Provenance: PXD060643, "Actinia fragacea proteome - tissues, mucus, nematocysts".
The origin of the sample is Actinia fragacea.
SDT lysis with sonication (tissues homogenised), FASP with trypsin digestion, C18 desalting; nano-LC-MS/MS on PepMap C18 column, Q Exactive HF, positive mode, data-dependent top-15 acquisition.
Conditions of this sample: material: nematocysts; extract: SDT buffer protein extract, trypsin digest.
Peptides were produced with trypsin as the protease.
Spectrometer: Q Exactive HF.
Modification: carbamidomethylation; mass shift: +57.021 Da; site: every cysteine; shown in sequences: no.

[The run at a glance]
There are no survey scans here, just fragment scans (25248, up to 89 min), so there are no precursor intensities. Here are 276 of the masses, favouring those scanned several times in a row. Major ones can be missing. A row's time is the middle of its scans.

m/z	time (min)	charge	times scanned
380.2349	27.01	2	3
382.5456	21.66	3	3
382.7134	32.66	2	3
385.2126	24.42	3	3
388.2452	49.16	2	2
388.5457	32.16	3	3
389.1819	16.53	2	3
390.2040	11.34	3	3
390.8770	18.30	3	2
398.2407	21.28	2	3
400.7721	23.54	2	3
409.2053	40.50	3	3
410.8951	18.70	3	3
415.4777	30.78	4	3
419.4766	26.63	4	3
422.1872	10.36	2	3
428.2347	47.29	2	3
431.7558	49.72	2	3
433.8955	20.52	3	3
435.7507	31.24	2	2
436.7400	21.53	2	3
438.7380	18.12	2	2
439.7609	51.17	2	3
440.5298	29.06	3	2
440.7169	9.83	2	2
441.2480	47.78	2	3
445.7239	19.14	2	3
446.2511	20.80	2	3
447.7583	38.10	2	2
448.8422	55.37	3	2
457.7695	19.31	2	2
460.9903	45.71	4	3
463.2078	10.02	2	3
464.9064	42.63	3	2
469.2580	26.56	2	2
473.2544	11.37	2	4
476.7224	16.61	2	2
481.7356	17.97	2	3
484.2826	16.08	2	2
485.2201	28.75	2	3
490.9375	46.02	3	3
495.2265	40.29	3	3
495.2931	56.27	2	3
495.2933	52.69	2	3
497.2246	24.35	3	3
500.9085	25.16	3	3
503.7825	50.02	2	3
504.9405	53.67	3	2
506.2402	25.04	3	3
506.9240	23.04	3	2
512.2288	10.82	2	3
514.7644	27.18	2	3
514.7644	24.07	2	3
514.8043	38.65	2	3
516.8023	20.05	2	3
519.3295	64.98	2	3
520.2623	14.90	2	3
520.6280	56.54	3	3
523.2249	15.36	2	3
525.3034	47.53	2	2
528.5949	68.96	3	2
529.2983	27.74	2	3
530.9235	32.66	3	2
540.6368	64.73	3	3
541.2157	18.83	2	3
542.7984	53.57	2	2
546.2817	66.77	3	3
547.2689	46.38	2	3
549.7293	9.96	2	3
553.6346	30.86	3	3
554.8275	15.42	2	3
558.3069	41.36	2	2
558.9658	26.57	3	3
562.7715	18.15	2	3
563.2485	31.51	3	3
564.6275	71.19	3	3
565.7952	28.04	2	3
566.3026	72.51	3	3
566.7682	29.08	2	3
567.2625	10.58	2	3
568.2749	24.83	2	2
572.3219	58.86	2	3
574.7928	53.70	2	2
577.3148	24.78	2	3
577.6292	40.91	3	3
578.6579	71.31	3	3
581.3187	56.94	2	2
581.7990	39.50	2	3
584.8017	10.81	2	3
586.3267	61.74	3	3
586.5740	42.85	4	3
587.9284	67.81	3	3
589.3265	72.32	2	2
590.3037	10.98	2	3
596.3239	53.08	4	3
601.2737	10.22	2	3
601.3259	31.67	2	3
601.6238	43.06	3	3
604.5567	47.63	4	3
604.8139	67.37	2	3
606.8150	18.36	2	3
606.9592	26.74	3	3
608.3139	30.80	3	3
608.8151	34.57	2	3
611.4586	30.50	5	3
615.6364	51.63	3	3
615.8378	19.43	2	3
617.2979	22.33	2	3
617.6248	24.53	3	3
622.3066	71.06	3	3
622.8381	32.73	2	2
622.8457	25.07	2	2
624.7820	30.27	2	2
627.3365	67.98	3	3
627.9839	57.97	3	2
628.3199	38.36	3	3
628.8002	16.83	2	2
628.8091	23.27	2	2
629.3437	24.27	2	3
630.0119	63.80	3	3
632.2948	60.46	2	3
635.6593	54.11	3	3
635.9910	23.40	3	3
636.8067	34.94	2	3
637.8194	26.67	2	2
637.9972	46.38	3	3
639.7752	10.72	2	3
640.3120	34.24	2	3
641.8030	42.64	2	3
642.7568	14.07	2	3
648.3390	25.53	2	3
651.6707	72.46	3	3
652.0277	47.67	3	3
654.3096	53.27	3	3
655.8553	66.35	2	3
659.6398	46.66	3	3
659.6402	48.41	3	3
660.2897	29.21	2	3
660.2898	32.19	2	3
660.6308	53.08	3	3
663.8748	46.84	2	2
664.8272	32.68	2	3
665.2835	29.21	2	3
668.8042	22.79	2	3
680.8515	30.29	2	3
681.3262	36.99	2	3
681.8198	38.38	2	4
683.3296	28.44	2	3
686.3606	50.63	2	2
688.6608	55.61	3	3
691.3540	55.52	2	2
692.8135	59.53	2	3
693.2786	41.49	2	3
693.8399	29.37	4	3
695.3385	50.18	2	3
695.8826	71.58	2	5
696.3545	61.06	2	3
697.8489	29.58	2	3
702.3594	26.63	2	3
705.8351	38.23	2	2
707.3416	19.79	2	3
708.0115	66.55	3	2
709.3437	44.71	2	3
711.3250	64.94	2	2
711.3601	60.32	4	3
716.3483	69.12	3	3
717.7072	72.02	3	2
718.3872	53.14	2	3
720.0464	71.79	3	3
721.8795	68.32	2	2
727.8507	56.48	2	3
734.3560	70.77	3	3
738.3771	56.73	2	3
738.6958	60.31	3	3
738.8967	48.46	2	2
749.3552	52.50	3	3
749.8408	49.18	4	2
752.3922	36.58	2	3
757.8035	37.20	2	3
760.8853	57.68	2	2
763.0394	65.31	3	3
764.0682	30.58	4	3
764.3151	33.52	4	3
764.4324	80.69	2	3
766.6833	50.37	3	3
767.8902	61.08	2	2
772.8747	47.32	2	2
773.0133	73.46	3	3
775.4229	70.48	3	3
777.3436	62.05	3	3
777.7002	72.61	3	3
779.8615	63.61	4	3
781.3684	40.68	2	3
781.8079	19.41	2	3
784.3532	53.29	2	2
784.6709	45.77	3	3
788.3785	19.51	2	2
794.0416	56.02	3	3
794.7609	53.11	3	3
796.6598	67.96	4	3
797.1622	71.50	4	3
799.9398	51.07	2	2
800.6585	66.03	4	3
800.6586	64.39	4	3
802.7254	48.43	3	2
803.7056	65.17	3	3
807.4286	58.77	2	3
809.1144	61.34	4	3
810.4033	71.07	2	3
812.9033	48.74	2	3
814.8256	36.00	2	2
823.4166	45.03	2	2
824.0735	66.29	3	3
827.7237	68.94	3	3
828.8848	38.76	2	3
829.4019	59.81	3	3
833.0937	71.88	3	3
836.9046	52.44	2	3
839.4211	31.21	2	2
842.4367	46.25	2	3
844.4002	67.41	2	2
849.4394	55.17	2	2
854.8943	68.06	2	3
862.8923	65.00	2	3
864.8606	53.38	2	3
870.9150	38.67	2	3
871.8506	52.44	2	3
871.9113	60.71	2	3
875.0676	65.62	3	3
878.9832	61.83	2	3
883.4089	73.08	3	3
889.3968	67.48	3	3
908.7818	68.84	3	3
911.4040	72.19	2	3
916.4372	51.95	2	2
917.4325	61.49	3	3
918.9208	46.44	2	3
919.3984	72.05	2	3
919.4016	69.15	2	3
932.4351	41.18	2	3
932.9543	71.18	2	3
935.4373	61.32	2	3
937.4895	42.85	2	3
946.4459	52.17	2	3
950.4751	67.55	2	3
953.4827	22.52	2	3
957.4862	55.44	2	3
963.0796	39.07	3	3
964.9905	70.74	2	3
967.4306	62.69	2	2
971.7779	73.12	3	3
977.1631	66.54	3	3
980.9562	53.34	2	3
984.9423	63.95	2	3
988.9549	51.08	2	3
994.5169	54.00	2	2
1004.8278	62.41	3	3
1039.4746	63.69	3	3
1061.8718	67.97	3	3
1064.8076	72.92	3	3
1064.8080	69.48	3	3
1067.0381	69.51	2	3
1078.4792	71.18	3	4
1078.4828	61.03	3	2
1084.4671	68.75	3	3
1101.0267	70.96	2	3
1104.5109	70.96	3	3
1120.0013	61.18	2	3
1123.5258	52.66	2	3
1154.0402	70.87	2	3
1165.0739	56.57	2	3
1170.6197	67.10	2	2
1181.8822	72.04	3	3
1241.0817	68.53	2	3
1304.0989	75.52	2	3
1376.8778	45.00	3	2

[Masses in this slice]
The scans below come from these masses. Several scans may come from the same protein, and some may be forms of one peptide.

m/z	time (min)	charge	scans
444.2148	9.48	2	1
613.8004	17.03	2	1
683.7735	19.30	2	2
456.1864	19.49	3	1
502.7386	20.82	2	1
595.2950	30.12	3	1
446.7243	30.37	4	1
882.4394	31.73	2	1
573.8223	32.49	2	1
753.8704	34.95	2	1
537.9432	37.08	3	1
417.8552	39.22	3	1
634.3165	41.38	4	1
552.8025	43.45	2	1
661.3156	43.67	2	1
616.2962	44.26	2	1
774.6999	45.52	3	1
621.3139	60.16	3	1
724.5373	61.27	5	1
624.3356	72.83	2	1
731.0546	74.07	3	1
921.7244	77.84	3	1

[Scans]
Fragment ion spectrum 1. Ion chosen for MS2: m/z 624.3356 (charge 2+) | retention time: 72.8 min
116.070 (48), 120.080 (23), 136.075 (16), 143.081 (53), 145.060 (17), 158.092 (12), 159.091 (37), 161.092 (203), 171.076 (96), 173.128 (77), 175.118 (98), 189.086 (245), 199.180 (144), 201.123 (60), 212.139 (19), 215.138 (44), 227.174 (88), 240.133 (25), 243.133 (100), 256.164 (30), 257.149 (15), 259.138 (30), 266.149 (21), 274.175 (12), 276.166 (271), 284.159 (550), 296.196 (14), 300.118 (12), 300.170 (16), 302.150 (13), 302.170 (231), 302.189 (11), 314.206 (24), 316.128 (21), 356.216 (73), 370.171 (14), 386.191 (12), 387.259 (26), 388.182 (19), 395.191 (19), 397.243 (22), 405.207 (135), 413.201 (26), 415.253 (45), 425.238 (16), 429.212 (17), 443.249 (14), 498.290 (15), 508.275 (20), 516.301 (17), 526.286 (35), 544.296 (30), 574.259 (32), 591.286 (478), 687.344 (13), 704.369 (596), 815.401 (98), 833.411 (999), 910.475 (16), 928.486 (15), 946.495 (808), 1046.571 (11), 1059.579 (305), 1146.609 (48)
Candidate peptides:
1) TSLLELWETR | 99%
Source protein: Spectrin alpha chain, non-erythrocytic 1-like (LOC116308157, A0A6P8J9G7, Actinia tenebrosa)
Peaks accounted for:
158.092 y1-NH3
159.091 imm W
161.092 a2
171.076 b2-H2O
173.128 internal-SL-CO
175.118 y1
189.086 b2
199.180 internal-LL-CO
201.123 internal-SL
215.138 internal-LE-CO
227.174 internal-LL
243.133 internal-LE
259.138 y2-NH3
274.175 a3
276.166 y2
284.159 b3-H2O
296.196 internal-SLL-H2O
300.170 internal-LW
302.170 b3
314.206 internal-SLL
316.128 internal-WE
356.216 internal-LLE
387.259 a4
388.182 y3-NH3
397.243 b4-H2O
405.207 y3
415.253 b4
429.212 internal-ELW
443.249 internal-SLLE
516.301 a5
526.286 b5-H2O
544.296 b5
574.259 y4-NH3
591.286 y4
687.344 y5-NH3
704.369 y5
815.401 y6-H2O
833.411 y6
928.486 y7-H2O
946.495 y7
1059.579 y8
1146.609 y9

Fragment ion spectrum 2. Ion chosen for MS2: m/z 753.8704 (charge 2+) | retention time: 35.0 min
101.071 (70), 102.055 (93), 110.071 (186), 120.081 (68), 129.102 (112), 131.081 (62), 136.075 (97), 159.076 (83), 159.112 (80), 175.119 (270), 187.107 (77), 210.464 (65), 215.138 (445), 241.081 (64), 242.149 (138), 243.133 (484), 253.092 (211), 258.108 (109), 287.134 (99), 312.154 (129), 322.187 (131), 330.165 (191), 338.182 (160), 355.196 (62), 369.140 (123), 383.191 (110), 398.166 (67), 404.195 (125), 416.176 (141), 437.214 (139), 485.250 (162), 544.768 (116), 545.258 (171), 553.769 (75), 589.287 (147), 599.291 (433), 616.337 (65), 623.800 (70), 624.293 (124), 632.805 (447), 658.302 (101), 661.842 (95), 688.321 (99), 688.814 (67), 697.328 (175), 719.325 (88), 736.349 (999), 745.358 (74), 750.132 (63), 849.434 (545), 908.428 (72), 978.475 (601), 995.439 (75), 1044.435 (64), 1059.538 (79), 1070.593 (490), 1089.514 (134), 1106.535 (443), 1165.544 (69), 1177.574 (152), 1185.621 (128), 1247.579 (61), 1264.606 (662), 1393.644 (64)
Candidate peptides:
1) LESAQEIHNFYR | 99%
Source protein: Spectrin alpha chain, non-erythrocytic 1-like (LOC116308157, A0A6P8J9G7, Actinia tenebrosa)
Peaks accounted for:
101.071 imm Q
102.055 imm E
110.071 imm H
120.081 imm F
131.081 internal-SA-CO
136.075 imm Y
159.076 internal-SA
175.119 y1
215.138 a2
243.133 b2
258.108 internal-QE
287.134 internal-SAQ
312.154 b3-H2O
330.165 b3
338.182 y2
383.191 b4-H2O
416.176 internal-ESAQ
485.250 y3
544.768 y8-H2O^2
545.258 y8-NH3^2
553.769 y8^2
589.287 y9^2
599.291 y4
623.800 y10-H2O^2
624.293 y10-NH3^2
632.805 y10^2
658.302 b6
688.321 y11-H2O^2
688.814 y11-NH3^2
697.328 y11^2
719.325 y5-NH3
736.349 y5
745.358 precursor-NH3^2
849.434 y6
978.475 y7
1089.514 y8-NH3
1106.535 y8
1177.574 y9
1247.579 y10-NH3
1264.606 y10
1393.644 y11

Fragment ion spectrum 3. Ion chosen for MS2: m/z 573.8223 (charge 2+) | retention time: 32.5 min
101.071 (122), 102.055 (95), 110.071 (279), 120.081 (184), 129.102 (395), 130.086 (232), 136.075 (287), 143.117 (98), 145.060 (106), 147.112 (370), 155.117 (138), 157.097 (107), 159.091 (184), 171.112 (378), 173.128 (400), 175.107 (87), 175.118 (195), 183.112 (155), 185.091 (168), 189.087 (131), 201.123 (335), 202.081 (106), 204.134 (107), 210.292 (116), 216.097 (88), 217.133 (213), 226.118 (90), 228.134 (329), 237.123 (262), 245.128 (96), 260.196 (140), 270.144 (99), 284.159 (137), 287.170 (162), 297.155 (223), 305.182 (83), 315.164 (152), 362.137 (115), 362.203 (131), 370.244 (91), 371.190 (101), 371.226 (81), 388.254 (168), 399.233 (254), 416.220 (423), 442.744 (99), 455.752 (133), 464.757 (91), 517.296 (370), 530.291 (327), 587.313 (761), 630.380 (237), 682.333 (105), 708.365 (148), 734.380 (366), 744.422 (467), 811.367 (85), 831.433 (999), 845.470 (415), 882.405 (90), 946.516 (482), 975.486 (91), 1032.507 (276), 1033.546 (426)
Candidate peptides:
1) LSTTNIEQIK | 99%
Source protein: Coronin (LOC116296072, A0A6P8HU16, Actinia tenebrosa)
Peaks accounted for:
101.071 imm Q
102.055 imm E
129.102 y1-H2O
130.086 y1-NH3
147.112 y1
173.128 a2
183.112 b2-H2O
201.123 b2
260.196 y2
284.159 b3-H2O
370.244 y3-H2O
371.190 internal-IEQ
371.226 y3-NH3
388.254 y3
464.757 y8-H2O^2
517.296 y4
630.380 y5
744.422 y6
845.470 y7
946.516 y8
1033.546 y9

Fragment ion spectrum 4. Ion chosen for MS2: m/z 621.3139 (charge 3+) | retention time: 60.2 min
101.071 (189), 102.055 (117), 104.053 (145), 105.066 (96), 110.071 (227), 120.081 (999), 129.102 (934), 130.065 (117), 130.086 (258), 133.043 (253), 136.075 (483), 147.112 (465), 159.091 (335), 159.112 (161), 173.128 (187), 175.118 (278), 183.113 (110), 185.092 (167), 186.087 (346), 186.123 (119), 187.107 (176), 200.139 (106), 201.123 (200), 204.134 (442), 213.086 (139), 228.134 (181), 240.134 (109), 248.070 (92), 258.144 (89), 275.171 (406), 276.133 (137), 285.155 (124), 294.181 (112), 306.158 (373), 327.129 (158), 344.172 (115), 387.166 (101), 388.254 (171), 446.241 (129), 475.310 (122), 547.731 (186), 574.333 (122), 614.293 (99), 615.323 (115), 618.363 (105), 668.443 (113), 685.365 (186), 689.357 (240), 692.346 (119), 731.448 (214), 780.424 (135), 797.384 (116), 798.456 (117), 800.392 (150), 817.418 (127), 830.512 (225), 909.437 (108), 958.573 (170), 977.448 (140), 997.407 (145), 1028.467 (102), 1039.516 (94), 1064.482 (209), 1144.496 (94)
Candidate peptides:
1) VKWEAALSCQDWLAGK | 99%
Source protein: Coronin (LOC116296072, A0A6P8HU16, Actinia tenebrosa)
Peaks accounted for:
101.071 imm Q
102.055 imm E
129.102 y1-H2O
130.086 y1-NH3
133.043 imm C(cam)
147.112 y1
159.091 imm W
186.123 y2-H2O
187.107 y2-NH3
204.134 y2
258.144 y3-NH3
275.171 y3
387.166 internal-WEA
388.254 y4
574.333 y5
685.365 b6
689.357 y6
798.456 b7
800.392 y7-NH3
817.418 y7
977.448 y8
1064.482 y9
Apparently also in the isolation window: ANVQVLMQIVK, 2+, precursor 621.86. Ions: b2 186.087, b3 285.155, y5 618.363, y6 731.448, y7 830.512, y8 958.573

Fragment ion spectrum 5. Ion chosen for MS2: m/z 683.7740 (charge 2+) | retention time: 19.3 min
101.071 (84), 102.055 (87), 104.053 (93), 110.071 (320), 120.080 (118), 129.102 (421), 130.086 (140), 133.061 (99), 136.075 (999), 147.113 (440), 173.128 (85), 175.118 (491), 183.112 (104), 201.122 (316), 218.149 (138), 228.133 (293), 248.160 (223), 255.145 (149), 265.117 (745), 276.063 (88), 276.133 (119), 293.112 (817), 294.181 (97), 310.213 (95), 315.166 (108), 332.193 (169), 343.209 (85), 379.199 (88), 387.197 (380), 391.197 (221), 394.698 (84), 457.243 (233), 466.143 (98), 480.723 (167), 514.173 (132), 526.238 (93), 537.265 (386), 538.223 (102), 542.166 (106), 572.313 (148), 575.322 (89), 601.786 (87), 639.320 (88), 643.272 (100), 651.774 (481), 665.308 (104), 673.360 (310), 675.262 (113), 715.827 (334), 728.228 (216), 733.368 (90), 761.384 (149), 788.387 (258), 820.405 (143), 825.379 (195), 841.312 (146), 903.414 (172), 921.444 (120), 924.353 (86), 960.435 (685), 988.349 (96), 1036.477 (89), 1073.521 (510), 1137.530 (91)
Candidate peptides:
1) DCEHADIM[+15.9949]MTK | 98%
Source protein: Spectrin alpha chain, non-erythrocytic 1-like (LOC116308157, A0A6P8J9G7, Actinia tenebrosa)
Peaks accounted for:
102.055 imm E
104.053 imm M
110.071 imm H
129.102 y1-H2O
130.086 y1-NH3
147.113 y1
248.160 y2
276.063 b2
379.199 y3
514.173 a4
526.238 y4
542.166 b4
575.322 y5-CH4SO
639.320 y5
651.774 precursor-CH4SO^2
675.262 precursor-NH3^2
728.228 b6
761.384 y7-CH4SO
825.379 y7
841.312 b7
924.353 b8-CH4SO
988.349 b8

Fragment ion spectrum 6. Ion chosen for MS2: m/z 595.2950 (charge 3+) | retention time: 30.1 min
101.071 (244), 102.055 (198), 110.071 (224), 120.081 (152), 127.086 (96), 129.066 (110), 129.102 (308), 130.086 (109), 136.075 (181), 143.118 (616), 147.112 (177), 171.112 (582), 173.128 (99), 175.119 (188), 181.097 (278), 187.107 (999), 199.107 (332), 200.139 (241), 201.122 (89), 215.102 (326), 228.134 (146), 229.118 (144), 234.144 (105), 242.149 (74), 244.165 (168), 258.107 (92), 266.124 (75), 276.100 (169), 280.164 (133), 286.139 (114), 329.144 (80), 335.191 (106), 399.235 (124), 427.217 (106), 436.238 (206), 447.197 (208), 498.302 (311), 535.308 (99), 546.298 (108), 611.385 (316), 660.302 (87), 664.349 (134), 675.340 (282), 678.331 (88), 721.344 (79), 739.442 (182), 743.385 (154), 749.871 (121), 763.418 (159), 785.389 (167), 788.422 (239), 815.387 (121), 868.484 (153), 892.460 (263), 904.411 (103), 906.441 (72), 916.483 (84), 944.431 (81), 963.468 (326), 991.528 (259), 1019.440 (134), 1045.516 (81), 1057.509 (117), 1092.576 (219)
Candidate peptides:
1) DVAGAEALLEHHQEHK | 90%
Source protein: Spectrin alpha chain, non-erythrocytic 1-like (LOC116308157, A0A6P8J9G7, Actinia tenebrosa)
Peaks accounted for:
101.071 imm Q
102.055 imm E
110.071 imm H
129.102 y1-H2O
130.086 y1-NH3
147.112 y1
187.107 a2
215.102 b2
228.134 internal-VAG
258.107 internal-GAE
286.139 b3
329.144 internal-AGAE
678.331 y5
749.871 y13^2
785.389 y14^2
815.387 y6
944.431 y7
1057.509 y8
Apparently also in the isolation window: RIEVLQEQLEENKR, 3+, precursor 595.33. Ions: y1 175.119, b3 399.235, b4 498.302, y4 546.298, b5 611.385, y5 675.340, b6 739.442, y6 788.422, b7 868.484, y7 916.483

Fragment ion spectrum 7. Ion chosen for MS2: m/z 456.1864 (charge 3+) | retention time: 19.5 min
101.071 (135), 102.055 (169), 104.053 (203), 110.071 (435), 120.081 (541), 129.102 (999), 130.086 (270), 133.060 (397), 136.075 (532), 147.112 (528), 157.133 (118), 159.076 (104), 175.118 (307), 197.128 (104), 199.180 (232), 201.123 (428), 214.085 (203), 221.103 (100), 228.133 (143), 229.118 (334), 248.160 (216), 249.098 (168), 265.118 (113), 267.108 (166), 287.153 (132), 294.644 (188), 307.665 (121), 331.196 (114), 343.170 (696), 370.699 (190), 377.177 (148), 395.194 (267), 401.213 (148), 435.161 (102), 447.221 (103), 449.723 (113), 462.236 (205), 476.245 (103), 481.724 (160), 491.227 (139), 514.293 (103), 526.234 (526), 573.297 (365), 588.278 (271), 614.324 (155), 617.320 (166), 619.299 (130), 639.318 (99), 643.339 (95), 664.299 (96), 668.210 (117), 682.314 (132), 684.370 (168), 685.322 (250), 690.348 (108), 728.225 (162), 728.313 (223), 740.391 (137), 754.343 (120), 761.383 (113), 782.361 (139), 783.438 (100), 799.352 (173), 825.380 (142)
Same neutral mass as scan 5, in a different charge state and at about the same time. A modification may sit on another residue here, which would move the fragments between the two sites. Recurring here: scan 5's b6, y1, y2, y4, y5 and y7.
Candidate peptides:
1) DCEHADIMM[+15.9949]TK | 95%
Source protein: Spectrin alpha chain, non-erythrocytic 1-like (LOC116308157, A0A6P8J9G7, Actinia tenebrosa)
Peaks accounted for:
102.055 imm E
104.053 imm M
110.071 imm H
129.102 y1-H2O
130.086 y1-NH3
147.112 y1
248.160 y2
331.196 y3-CH4SO
395.194 y3
449.723 y8-CH4SO^2
462.236 y4-CH4SO
481.724 y8^2
526.234 y4
639.318 y5
690.348 y6-CH4SO
728.225 b6
754.343 y6
761.383 y7-CH4SO
825.380 y7

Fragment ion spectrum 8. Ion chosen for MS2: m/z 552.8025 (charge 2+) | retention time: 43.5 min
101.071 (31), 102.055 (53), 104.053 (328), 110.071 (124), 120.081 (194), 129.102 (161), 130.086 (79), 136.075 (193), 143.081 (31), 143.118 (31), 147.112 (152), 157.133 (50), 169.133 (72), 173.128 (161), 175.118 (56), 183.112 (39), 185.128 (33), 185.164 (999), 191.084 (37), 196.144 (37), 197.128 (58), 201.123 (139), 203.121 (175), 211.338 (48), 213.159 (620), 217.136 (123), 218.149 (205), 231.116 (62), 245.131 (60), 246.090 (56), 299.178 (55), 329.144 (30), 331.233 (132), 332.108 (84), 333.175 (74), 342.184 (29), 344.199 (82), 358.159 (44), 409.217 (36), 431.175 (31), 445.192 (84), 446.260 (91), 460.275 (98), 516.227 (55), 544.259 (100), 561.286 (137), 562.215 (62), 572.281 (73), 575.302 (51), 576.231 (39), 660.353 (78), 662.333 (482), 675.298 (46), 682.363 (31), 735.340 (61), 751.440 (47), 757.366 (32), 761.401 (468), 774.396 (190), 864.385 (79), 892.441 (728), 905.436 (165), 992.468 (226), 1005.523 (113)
Candidate peptides:
1) VLMVSDELAK | 99%
Source protein: Spectrin alpha chain, non-erythrocytic 1-like (LOC116308157, A0A6P8J9G7, Actinia tenebrosa)
Peaks accounted for:
102.055 imm E
104.053 imm M
129.102 y1-H2O
130.086 y1-NH3
147.112 y1
157.133 internal-LA-CO
185.128 internal-LA
185.164 a2
201.123 y2-NH3
203.121 internal-MV-CO
213.159 b2
217.136 internal-LM-CO
218.149 y2
231.116 internal-MV
245.131 internal-LM
331.233 y3
332.108 internal-SDE
344.199 b3
358.159 internal-DEL
431.175 internal-VSDE
445.192 internal-SDEL
460.275 y4
575.302 y5
662.333 y6
761.401 y7
892.441 y8
1005.523 y9
Apparently also in the isolation window: LSMNVDLDAK, 2+, precursor 553.28. Ions: y3 333.175, y4 446.260, y5 561.286, y6 660.353, y7 774.396, y8 905.436, y9 992.468

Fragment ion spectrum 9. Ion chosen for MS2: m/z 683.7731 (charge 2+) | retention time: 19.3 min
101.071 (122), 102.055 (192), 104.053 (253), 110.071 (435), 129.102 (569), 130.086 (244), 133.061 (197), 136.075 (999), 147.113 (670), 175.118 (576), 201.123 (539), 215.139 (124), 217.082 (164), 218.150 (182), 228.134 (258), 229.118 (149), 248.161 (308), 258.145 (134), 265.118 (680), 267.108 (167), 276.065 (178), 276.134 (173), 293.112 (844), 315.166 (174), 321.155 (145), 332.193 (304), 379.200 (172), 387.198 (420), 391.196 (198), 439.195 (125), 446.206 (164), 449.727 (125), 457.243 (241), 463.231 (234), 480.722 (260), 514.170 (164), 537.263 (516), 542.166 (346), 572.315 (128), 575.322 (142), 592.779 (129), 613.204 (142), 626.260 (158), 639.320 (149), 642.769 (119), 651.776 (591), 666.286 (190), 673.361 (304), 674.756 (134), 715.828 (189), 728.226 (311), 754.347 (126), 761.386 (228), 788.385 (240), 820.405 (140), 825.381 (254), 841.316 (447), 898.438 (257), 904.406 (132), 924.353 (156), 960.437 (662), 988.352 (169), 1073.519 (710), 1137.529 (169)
The same precursor as scan 5 and at about the same time. Recurring here: scan 5's b6, b7, b8, y1, y2, y3, y5 and y7.
Candidate peptides:
1) DCEHADIM[+15.9949]MTK | 98%
Source protein: Spectrin alpha chain, non-erythrocytic 1-like (LOC116308157, A0A6P8J9G7, Actinia tenebrosa)
Peaks accounted for:
102.055 imm E
104.053 imm M
110.071 imm H
129.102 y1-H2O
130.086 y1-NH3
147.113 y1
248.161 y2
276.065 b2
379.200 y3
514.170 a4
542.166 b4
575.322 y5-CH4SO
613.204 b5
626.260 y10^2
639.320 y5
651.776 precursor-CH4SO^2
728.226 b6
754.347 y6
761.386 y7-CH4SO
825.381 y7
841.316 b7
924.353 b8-CH4SO
988.352 b8

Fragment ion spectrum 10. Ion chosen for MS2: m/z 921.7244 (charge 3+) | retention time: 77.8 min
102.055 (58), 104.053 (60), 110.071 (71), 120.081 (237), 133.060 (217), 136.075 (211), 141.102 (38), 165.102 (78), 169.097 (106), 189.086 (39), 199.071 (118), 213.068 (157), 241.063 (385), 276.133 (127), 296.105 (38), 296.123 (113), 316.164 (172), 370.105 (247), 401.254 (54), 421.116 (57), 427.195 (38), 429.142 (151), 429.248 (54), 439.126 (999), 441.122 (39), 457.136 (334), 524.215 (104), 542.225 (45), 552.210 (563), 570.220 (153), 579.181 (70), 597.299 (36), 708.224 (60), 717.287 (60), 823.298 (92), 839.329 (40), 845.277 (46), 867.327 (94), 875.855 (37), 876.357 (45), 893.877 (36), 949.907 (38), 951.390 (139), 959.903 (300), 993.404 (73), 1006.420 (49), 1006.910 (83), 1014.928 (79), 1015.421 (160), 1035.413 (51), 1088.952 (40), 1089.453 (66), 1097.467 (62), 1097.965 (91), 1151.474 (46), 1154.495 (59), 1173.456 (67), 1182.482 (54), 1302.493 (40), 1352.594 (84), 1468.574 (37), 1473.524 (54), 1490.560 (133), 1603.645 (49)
Candidate peptides: unknown

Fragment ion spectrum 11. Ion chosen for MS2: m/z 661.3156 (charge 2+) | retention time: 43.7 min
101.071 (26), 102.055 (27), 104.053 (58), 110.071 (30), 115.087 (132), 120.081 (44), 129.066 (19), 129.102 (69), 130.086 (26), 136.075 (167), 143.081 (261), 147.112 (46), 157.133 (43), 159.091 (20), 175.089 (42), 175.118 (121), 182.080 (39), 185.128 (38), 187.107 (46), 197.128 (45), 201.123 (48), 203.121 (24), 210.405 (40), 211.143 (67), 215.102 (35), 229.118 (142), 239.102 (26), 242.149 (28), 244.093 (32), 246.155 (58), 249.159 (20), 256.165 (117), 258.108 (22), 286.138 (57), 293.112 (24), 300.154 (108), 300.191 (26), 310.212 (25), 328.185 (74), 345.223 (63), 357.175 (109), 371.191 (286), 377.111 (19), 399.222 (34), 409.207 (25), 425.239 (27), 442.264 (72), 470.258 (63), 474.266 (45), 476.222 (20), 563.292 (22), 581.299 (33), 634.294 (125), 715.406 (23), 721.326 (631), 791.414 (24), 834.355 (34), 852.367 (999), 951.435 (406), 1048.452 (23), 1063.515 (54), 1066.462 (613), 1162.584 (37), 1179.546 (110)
Candidate peptides:
1) AALDVMSCEVAR | 99%
Source protein: Coronin (LOC116296072, A0A6P8HU16, Actinia tenebrosa)
Peaks accounted for:
102.055 imm E
104.053 imm M
115.087 a2
143.081 b2
157.133 internal-AL-CO
175.118 y1
185.128 internal-AL
187.107 internal-DV-CO
201.123 internal-LD-CO
215.102 internal-DV
229.118 internal-LD
246.155 y2
256.165 b3
300.154 internal-ALD
328.185 internal-LDV
345.223 y3
371.191 b4
377.111 internal-SCE
399.222 internal-ALDV
442.264 a5
470.258 b5
474.266 y4
476.222 y8^2
634.294 y5
721.326 y6
834.355 y7-H2O
852.367 y7
951.435 y8
1048.452 y9-H2O
1066.462 y9
1179.546 y10

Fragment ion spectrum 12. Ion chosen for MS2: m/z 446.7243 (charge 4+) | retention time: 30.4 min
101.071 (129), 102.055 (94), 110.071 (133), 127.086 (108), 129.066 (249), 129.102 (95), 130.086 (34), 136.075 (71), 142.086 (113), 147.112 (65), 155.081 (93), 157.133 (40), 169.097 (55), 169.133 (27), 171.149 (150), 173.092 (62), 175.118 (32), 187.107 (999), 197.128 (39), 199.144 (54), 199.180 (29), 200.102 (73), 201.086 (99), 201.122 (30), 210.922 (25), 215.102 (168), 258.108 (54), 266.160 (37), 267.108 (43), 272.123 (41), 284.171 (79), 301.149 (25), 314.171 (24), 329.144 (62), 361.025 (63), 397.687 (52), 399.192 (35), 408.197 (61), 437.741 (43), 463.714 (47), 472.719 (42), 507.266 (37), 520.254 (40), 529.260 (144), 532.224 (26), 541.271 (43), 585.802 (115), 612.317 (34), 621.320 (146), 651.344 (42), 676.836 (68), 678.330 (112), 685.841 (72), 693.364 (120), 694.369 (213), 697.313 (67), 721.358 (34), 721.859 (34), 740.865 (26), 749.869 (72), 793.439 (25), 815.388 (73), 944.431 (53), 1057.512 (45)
The same neutral mass as scan 6, in a different charge state and at about the same time. The peaks in common include that scan's b2, y1, y5, y6, y7, y8 and y13^2.
Candidate peptides:
1) DVAGAEALLEHHQEHK | 99%
Source protein: Spectrin alpha chain, non-erythrocytic 1-like (LOC116308157, A0A6P8J9G7, Actinia tenebrosa)
Peaks accounted for:
101.071 imm Q
102.055 imm E
110.071 imm H
129.066 internal-AG
129.102 y1-H2O
130.086 y1-NH3
147.112 y1
173.092 internal-AE-CO
187.107 a2
200.102 internal-AGA
201.086 internal-AE
215.102 b2
258.108 internal-QE
266.160 y2-H2O
267.108 internal-EH
272.123 internal-AEA
284.171 y2
314.171 internal-EAL
329.144 internal-AGAE
399.192 y6-H2O^2
408.197 y6^2
463.714 y7-H2O^2
472.719 y7^2
520.254 y8-H2O^2
529.260 y8^2
532.224 internal-EHHQ
541.271 y4
585.802 y9^2
612.317 y10-H2O^2
621.320 y10^2
676.836 y11-H2O^2
678.330 y5
685.841 y11^2
721.358 y12^2
721.859 y12^2 13C
740.865 y13-H2O^2
749.869 y13^2
815.388 y6
944.431 y7
1057.512 y8

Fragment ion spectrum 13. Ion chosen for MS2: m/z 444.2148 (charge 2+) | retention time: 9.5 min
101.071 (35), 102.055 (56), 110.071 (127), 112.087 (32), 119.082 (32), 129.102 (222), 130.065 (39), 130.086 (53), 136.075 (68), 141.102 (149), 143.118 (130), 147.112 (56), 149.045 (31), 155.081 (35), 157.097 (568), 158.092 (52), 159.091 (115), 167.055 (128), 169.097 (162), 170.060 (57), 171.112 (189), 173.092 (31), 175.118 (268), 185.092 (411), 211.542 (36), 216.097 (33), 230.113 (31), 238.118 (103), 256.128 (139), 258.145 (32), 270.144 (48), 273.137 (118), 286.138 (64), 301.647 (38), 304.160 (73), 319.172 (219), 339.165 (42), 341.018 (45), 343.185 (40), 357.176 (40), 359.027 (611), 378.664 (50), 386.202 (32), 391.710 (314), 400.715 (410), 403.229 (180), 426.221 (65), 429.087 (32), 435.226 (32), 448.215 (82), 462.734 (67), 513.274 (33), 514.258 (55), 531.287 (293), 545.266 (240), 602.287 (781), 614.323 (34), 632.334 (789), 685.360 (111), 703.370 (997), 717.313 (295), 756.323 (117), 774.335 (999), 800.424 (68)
Candidate peptides:
1) IGDGPEGSR | 99%
Source protein: Coronin (LOC116296072, A0A6P8HU16, Actinia tenebrosa)
Peaks accounted for:
102.055 imm E
112.087 imm R-NH3
143.118 a2
158.092 y1-NH3
171.112 b2
175.118 y1
216.097 y4-NH3^2
258.145 a3
273.137 y5^2
286.138 b3
301.647 y6^2
319.172 y3
378.664 y8-H2O^2
448.215 y4
545.266 y5
602.287 y6
717.313 y7
756.323 y8-H2O
774.335 y8
Apparently also in the isolation window: SPATQVER, 2+, precursor 444.23. Ions: b2 185.092, b3 256.128, y2 304.160, b4 357.176, y3 403.229, y4 531.287, y5 632.334, y6 703.370, y7 800.424

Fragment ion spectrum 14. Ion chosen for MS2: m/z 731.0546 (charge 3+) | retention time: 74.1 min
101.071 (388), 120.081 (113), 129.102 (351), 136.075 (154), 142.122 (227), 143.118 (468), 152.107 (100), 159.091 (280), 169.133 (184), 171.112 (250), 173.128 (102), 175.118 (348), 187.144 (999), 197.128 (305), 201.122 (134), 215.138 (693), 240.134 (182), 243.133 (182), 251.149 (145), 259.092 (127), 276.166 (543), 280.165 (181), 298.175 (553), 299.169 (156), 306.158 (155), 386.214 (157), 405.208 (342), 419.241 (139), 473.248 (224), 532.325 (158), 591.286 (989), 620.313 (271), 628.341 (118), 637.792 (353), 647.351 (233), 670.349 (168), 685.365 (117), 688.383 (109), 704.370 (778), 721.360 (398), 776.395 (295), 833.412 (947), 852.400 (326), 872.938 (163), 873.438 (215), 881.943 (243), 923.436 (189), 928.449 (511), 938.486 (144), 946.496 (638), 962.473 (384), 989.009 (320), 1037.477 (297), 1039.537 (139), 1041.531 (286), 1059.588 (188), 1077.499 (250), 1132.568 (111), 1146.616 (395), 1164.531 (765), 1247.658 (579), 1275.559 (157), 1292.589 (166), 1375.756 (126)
Compared with scan 1, this peptide measures about 943.49 Da heavier. The peaks in common include scan 1's y2, y3, y4, y5, y6, y7, y8 and y9. Moved by the same mass: scan 1's b2 to 1132.568 (b10 here).
Candidate peptides:
1) LTTIEEEKTSLLELWETR | 99%
Source protein: Spectrin alpha chain, non-erythrocytic 1-like (LOC116308157, A0A6P8J9G7, Actinia tenebrosa)
Peaks accounted for:
159.091 imm W
173.128 internal-SL-CO
175.118 y1
187.144 a2
197.128 b2-H2O
201.122 internal-SL
215.138 b2
243.133 internal-IE
259.092 internal-EE
276.166 y2
298.175 b3-H2O
405.208 y3
591.286 y4
688.383 y11^2
704.370 y5
833.412 y6
872.938 y14-H2O^2
873.438 y14-NH3^2
881.943 y14^2
938.486 y15^2
946.496 y7
989.009 y16^2
1039.537 y17^2
1059.588 y8
1132.568 b10
1146.616 y9
1247.658 y10
1375.756 y11

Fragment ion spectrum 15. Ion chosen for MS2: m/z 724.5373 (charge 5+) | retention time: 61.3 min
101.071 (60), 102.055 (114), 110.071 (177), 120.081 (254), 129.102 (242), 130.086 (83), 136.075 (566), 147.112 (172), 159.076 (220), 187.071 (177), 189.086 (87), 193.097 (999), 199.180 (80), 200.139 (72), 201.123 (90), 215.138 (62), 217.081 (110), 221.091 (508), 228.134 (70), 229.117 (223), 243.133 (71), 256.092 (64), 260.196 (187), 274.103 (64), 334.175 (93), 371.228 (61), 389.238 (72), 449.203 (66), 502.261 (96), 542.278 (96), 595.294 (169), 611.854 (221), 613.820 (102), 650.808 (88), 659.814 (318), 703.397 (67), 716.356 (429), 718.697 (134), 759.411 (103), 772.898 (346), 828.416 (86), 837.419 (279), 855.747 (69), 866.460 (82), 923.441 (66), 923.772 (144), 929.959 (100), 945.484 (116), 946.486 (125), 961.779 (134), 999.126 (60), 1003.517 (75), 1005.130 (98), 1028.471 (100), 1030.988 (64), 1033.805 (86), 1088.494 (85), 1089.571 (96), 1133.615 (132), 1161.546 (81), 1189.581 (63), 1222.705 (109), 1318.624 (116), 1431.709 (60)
Candidate peptides:
1) GYIDASEDGFNKFNSDGQELIEADHYAKDEIK | 99%
Source protein: Spectrin alpha chain, non-erythrocytic 1-like (LOC116308157, A0A6P8J9G7, Actinia tenebrosa)
Peaks accounted for:
101.071 imm Q
102.055 imm E
110.071 imm H
120.081 imm F
129.102 y1-H2O
130.086 y1-NH3
136.075 imm Y
147.112 y1
159.076 internal-AS
187.071 internal-DA
189.086 internal-SE-CO
193.097 a2
200.139 internal-AK
201.123 internal-ID-CO
215.138 internal-EL-CO
217.081 internal-SE
221.091 b2
229.117 internal-ID
243.133 internal-EL
256.092 internal-DAS-H2O
260.196 y2
274.103 internal-DAS
334.175 b3
371.228 y3-H2O
389.238 y3
449.203 b4
502.261 y8^2
595.294 y10^2
650.808 y11-H2O^2
659.814 y11^2
703.397 y6
716.356 y12^2
772.898 y13^2
828.416 y14-H2O^2
837.419 y14^2
866.460 y7
923.441 y24^3
923.772 y24^3 13C
929.959 y16^2
961.779 y25^3
1003.517 y8
1030.988 y18^2
1033.805 y27^3
1161.546 y20^2
1189.581 y10
1318.624 y11
1431.709 y12

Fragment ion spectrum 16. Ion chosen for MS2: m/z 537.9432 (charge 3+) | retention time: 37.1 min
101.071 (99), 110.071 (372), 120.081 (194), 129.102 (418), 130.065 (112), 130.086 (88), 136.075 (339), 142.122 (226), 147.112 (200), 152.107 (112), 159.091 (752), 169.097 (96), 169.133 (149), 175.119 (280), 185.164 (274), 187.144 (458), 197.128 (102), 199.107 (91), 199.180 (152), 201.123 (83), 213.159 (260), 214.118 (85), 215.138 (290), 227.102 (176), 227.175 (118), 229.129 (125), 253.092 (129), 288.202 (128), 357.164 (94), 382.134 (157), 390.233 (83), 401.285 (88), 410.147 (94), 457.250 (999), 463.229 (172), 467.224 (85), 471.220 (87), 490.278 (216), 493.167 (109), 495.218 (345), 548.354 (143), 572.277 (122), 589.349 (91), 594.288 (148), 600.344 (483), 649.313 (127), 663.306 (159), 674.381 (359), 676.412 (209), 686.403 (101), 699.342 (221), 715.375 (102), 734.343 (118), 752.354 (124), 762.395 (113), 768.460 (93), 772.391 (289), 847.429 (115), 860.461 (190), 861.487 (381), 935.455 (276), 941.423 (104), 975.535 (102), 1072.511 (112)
Candidate peptides:
1) HDEIVSAWGNLKDK | 99%
Source protein: Spectrin alpha chain, non-erythrocytic 1-like (LOC116308157, A0A6P8J9G7, Actinia tenebrosa)
Peaks accounted for:
110.071 imm H
129.102 y1-H2O
130.086 y1-NH3
147.112 y1
159.091 imm W
253.092 b2
382.134 b3
390.233 y3
457.250 y8-H2O^2
467.224 a4
495.218 b4
594.288 b5
663.306 b6-H2O
674.381 y6
734.343 b7-H2O
752.354 b7
860.461 y7

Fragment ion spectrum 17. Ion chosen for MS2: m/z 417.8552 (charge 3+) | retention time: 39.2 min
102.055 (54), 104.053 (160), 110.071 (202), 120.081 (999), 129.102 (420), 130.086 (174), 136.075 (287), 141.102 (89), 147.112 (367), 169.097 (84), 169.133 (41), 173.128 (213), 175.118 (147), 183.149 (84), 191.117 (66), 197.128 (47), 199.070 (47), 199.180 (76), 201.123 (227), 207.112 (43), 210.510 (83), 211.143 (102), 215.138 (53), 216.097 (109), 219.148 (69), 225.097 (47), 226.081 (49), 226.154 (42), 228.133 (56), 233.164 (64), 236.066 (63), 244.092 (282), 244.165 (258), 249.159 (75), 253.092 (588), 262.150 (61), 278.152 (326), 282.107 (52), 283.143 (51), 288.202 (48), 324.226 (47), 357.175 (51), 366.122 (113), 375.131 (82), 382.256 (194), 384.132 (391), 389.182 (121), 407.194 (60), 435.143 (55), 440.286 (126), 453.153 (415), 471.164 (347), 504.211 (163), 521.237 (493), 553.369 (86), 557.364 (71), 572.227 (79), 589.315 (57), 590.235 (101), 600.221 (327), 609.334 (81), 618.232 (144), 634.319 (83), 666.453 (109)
Candidate peptides:
1) DHMSFINEMK | 99%
Source protein: Spectrin alpha chain, non-erythrocytic 1-like (LOC116308157, A0A6P8J9G7, Actinia tenebrosa)
Peaks accounted for:
102.055 imm E
104.053 imm M
110.071 imm H
120.081 imm F
129.102 y1-H2O
130.086 y1-NH3
147.112 y1
216.097 internal-NE-CO
225.097 a2
226.081 internal-NE-H2O
228.133 internal-IN
244.092 internal-NE
253.092 b2
278.152 y2
357.175 internal-INE
366.122 b3-H2O
375.131 internal-NEM
384.132 b3
389.182 y3-H2O
407.194 y3
453.153 b4-H2O
471.164 b4
504.211 y4-NH3
521.237 y4
590.235 a5
600.221 b5-H2O
618.232 b5
634.319 y5

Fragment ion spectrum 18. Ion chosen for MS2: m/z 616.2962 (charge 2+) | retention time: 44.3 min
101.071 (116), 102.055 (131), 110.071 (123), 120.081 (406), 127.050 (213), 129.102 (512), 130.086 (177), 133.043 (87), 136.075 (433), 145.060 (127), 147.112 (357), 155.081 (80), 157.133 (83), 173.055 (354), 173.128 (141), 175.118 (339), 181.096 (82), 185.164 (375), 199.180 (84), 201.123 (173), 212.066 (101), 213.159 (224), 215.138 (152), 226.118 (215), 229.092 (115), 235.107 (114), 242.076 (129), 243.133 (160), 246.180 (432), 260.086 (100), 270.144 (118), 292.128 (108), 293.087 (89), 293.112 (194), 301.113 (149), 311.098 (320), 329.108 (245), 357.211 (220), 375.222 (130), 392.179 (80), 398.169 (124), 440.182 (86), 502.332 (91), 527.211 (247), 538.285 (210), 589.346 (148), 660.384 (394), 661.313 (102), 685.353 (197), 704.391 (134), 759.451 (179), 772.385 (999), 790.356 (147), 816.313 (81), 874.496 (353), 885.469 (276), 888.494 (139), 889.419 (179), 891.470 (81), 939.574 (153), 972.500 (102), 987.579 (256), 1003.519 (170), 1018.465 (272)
Candidate peptides:
1) GDSSISFYEVK | 99%
Source protein: Coronin (LOC116296072, A0A6P8HU16, Actinia tenebrosa)
Peaks accounted for:
102.055 imm E
120.081 imm F
129.102 y1-H2O
130.086 y1-NH3
136.075 imm Y
145.060 a2
147.112 y1
173.055 b2
242.076 b3-H2O
246.180 y2
260.086 b3
329.108 b4-H2O
357.211 y3-H2O
375.222 y3
392.179 internal-YEV
398.169 internal-SFY
440.182 internal-FYE
527.211 internal-SFYE
538.285 y4
685.353 y5
772.385 y6
885.469 y7
972.500 y8

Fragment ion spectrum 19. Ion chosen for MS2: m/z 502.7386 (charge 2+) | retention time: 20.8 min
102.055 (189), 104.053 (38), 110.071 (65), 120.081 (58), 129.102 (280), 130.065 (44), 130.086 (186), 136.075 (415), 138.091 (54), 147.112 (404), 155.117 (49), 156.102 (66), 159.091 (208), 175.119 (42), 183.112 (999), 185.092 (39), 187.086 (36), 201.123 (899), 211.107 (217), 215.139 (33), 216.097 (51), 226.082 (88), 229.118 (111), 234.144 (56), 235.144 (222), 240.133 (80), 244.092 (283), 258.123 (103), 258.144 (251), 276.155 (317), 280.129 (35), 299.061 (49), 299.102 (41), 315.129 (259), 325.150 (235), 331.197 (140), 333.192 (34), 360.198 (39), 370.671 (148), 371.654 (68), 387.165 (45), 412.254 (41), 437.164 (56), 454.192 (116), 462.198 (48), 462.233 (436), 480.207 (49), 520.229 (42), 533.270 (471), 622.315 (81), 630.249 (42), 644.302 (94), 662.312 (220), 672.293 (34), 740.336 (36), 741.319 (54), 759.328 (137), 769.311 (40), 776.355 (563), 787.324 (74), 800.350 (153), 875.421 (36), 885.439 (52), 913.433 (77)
Candidate peptides:
1) EVNEAWEK | 99%
Source protein: Spectrin alpha chain, non-erythrocytic 1-like (LOC116308157, A0A6P8J9G7, Actinia tenebrosa)
Peaks accounted for:
102.055 a1
129.102 y1-H2O
130.086 y1-NH3
147.112 y1
159.091 imm W
201.123 a2
211.107 b2-H2O
216.097 internal-NE-CO
226.082 internal-NE-H2O
229.118 b2
244.092 internal-NE
258.123 internal-AW
258.144 y2-H2O
276.155 y2
315.129 internal-NEA
325.150 b3-H2O
387.165 internal-EAW
454.192 b4-H2O
462.233 y3
533.270 y4
644.302 y5-H2O
662.312 y5
759.328 y6-NH3
776.355 y6
875.421 y7

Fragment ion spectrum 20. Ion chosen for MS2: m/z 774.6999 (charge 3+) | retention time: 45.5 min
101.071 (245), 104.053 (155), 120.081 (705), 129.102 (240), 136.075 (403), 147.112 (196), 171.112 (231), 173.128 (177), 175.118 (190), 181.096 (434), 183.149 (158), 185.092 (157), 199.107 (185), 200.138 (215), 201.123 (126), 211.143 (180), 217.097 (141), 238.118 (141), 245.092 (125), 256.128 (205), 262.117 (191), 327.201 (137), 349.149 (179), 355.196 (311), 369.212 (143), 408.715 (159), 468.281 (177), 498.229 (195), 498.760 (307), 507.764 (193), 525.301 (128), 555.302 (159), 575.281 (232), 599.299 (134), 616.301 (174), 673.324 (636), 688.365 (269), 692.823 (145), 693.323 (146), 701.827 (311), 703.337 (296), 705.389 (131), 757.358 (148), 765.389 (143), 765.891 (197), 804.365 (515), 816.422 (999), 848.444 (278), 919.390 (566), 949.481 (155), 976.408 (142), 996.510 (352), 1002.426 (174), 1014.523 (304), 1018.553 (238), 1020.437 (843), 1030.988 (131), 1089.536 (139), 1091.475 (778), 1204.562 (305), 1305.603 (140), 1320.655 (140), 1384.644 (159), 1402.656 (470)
Candidate peptides:
1) FNSDGQELIEADHYAKDEIK | 60%
Source protein: Spectrin alpha chain, non-erythrocytic 1-like (LOC116308157, A0A6P8J9G7, Actinia tenebrosa), if the peptide is right
Peaks accounted for:
101.071 imm Q
120.081 imm F
129.102 y1-H2O
136.075 imm Y
147.112 y1
245.092 b2-NH3
262.117 b2
349.149 b3
848.444 y7-H2O
1030.988 y18^2

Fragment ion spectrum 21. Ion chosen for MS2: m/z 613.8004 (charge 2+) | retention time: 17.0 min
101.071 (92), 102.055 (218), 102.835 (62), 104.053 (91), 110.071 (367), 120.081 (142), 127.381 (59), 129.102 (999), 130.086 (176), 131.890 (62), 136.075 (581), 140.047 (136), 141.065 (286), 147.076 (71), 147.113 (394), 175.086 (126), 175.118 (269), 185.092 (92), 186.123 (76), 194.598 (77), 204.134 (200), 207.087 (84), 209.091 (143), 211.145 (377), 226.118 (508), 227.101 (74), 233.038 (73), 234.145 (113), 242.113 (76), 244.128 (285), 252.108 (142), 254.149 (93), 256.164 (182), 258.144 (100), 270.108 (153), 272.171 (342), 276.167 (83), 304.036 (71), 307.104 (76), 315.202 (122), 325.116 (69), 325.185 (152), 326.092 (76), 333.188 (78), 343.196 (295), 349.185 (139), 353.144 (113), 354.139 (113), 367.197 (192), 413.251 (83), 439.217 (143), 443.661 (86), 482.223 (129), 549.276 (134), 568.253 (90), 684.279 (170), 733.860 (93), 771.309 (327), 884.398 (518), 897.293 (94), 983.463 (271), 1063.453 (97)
Candidate peptides:
1) DKVLSSDDYGK | 99%
Source protein: Spectrin alpha chain, non-erythrocytic 1-like (LOC116308157, A0A6P8J9G7, Actinia tenebrosa)
Peaks accounted for:
129.102 y1-H2O
130.086 y1-NH3
136.075 imm Y
147.113 y1
186.123 y2-H2O
204.134 y2
226.118 b2-H2O
227.101 b2-NH3
244.128 b2
315.202 a3
325.185 b3-H2O
343.196 b3
349.185 y3-H2O
367.197 y3
482.223 y4
684.279 y6
771.309 y7
884.398 y8
983.463 y9
1063.453 b10-NH3

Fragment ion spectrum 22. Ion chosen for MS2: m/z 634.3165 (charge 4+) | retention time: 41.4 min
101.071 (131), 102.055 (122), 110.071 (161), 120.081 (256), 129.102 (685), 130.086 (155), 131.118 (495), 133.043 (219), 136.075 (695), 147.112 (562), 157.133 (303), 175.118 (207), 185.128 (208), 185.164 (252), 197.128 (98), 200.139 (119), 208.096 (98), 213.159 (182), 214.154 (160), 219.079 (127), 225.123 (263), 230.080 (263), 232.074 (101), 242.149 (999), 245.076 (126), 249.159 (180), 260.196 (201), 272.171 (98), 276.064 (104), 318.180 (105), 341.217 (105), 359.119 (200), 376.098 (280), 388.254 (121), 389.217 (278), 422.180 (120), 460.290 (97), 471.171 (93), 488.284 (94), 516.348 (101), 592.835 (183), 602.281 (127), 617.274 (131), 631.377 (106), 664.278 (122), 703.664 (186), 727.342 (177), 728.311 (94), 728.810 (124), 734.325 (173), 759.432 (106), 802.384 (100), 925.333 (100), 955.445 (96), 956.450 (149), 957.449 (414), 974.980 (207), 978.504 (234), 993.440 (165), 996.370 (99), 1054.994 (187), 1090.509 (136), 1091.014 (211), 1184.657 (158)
Candidate peptides:
1) LQIACDENYKDPTNLQDKLQK | 99%
Source protein: Spectrin alpha chain, non-erythrocytic 1-like (LOC116308157, A0A6P8J9G7, Actinia tenebrosa)
Peaks accounted for:
101.071 imm Q
102.055 imm E
129.102 y1-H2O
130.086 y1-NH3
133.043 imm C(cam)
136.075 imm Y
147.112 y1
214.154 a2
225.123 b2-NH3
242.149 b2
359.119 internal-DEN
388.254 y3
516.348 y4
592.835 y10^2
631.377 y5
703.664 y17^3
727.342 y18^3
759.432 y6
974.980 y16^2
1054.994 y17^2
1090.509 y18^2
1091.014 y18^2 13C
1184.657 y10

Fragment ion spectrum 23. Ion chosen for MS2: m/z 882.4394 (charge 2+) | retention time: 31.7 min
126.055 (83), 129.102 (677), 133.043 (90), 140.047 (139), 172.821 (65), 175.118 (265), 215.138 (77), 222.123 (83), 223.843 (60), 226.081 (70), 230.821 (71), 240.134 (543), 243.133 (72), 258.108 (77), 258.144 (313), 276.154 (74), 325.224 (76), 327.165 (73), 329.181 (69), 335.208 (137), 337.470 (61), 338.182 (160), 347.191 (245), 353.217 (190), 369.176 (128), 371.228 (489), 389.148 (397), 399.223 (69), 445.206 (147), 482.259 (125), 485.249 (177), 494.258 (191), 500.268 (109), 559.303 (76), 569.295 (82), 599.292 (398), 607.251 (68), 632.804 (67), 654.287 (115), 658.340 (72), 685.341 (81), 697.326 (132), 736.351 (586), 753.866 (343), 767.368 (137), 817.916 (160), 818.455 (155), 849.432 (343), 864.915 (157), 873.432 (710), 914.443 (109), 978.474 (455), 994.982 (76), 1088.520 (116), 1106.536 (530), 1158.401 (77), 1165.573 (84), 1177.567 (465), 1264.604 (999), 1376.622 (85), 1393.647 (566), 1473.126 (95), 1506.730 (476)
Compared with scan 2, this peptide measures about 257.14 Da heavier. Recurring here: that scan's y6, y7, y8, y9, y10, y10^2, y11 and y11^2. Moved by the same mass: that scan's b2 to 500.268 (b4 here).
Candidate peptides:
1) EKLESAQEIHNFYR | 99%
Source protein: Spectrin alpha chain, non-erythrocytic 1-like (LOC116308157, A0A6P8J9G7, Actinia tenebrosa)
Peaks accounted for:
175.118 y1
215.138 internal-LE-CO
240.134 b2-H2O
243.133 internal-LE
258.108 internal-QE
258.144 b2
338.182 y2
353.217 b3-H2O
371.228 b3
482.259 b4-H2O
485.249 y3
500.268 b4
569.295 b5-H2O
599.292 y4
632.804 y10^2
658.340 b6
697.326 y11^2
736.351 y5
753.866 y12^2
817.916 y13^2
849.432 y6
873.432 precursor-H2O^2
978.474 y7
1088.520 y8-H2O
1106.536 y8
1165.573 b10
1177.567 y9
1264.604 y10
1376.622 y11-NH3
1393.647 y11
1506.730 y12

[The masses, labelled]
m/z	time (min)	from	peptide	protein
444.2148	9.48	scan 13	IGDGPEGSR	Coronin (A0A6P8HU16)
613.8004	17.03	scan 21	DKVLSSDDYGK	Spectrin alpha chain, non-erythrocytic 1-like (A0A6P8J9G7)
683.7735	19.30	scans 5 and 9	DCEHADIM[+15.9949]MTK	Spectrin alpha chain, non-erythrocytic 1-like (A0A6P8J9G7)
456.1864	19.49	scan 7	DCEHADIMM[+15.9949]TK	Spectrin alpha chain, non-erythrocytic 1-like (A0A6P8J9G7)
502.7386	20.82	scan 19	EVNEAWEK	Spectrin alpha chain, non-erythrocytic 1-like (A0A6P8J9G7)
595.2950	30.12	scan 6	DVAGAEALLEHHQEHK	Spectrin alpha chain, non-erythrocytic 1-like (A0A6P8J9G7)
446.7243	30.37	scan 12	DVAGAEALLEHHQEHK	Spectrin alpha chain, non-erythrocytic 1-like (A0A6P8J9G7)
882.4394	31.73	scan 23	EKLESAQEIHNFYR	Spectrin alpha chain, non-erythrocytic 1-like (A0A6P8J9G7)
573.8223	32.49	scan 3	LSTTNIEQIK	Coronin (A0A6P8HU16)
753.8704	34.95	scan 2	LESAQEIHNFYR	Spectrin alpha chain, non-erythrocytic 1-like (A0A6P8J9G7)
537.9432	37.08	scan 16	HDEIVSAWGNLKDK	Spectrin alpha chain, non-erythrocytic 1-like (A0A6P8J9G7)
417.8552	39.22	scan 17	DHMSFINEMK	Spectrin alpha chain, non-erythrocytic 1-like (A0A6P8J9G7)
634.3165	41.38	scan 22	LQIACDENYKDPTNLQDKLQK	Spectrin alpha chain, non-erythrocytic 1-like (A0A6P8J9G7)
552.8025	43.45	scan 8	VLMVSDELAK	Spectrin alpha chain, non-erythrocytic 1-like (A0A6P8J9G7)
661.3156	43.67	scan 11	AALDVMSCEVAR	Coronin (A0A6P8HU16)
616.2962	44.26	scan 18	GDSSISFYEVK	Coronin (A0A6P8HU16)
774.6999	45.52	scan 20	FNSDGQELIEADHYAKDEIK (uncertain)	Spectrin alpha chain, non-erythrocytic 1-like (A0A6P8J9G7), if the peptide is right
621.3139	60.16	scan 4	VKWEAALSCQDWLAGK	Coronin (A0A6P8HU16)
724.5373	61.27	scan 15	GYIDASEDGFNKFNSDGQELIEADHYAKDEIK	Spectrin alpha chain, non-erythrocytic 1-like (A0A6P8J9G7)
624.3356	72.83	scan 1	TSLLELWETR	Spectrin alpha chain, non-erythrocytic 1-like (A0A6P8J9G7)
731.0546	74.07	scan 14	LTTIEEEKTSLLELWETR	Spectrin alpha chain, non-erythrocytic 1-like (A0A6P8J9G7)
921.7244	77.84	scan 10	unknown	-

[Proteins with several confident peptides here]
- Scans 1, 2, 5, 6, 7, 8, 9, 12, 14, 15, 16, 17, 19, 21, 22 and 23: 13 peptides of Spectrin alpha chain, non-erythrocytic 1-like (LOC116308157, A0A6P8J9G7, Actinia tenebrosa). These scans cover residues 67-87, 235-242, 252-265, 278-288, 339-352, 375-442, 445-462 and 478-488 of its 2414 residues. Scan 20 may belong here too.
- Scans 3, 4, 11, 13 and 18: 5 peptides of Coronin (LOC116296072, A0A6P8HU16, Actinia tenebrosa). These scans cover residues 284-294, 322-333, 673-681, 801-810 and 831-846 of its 926 residues.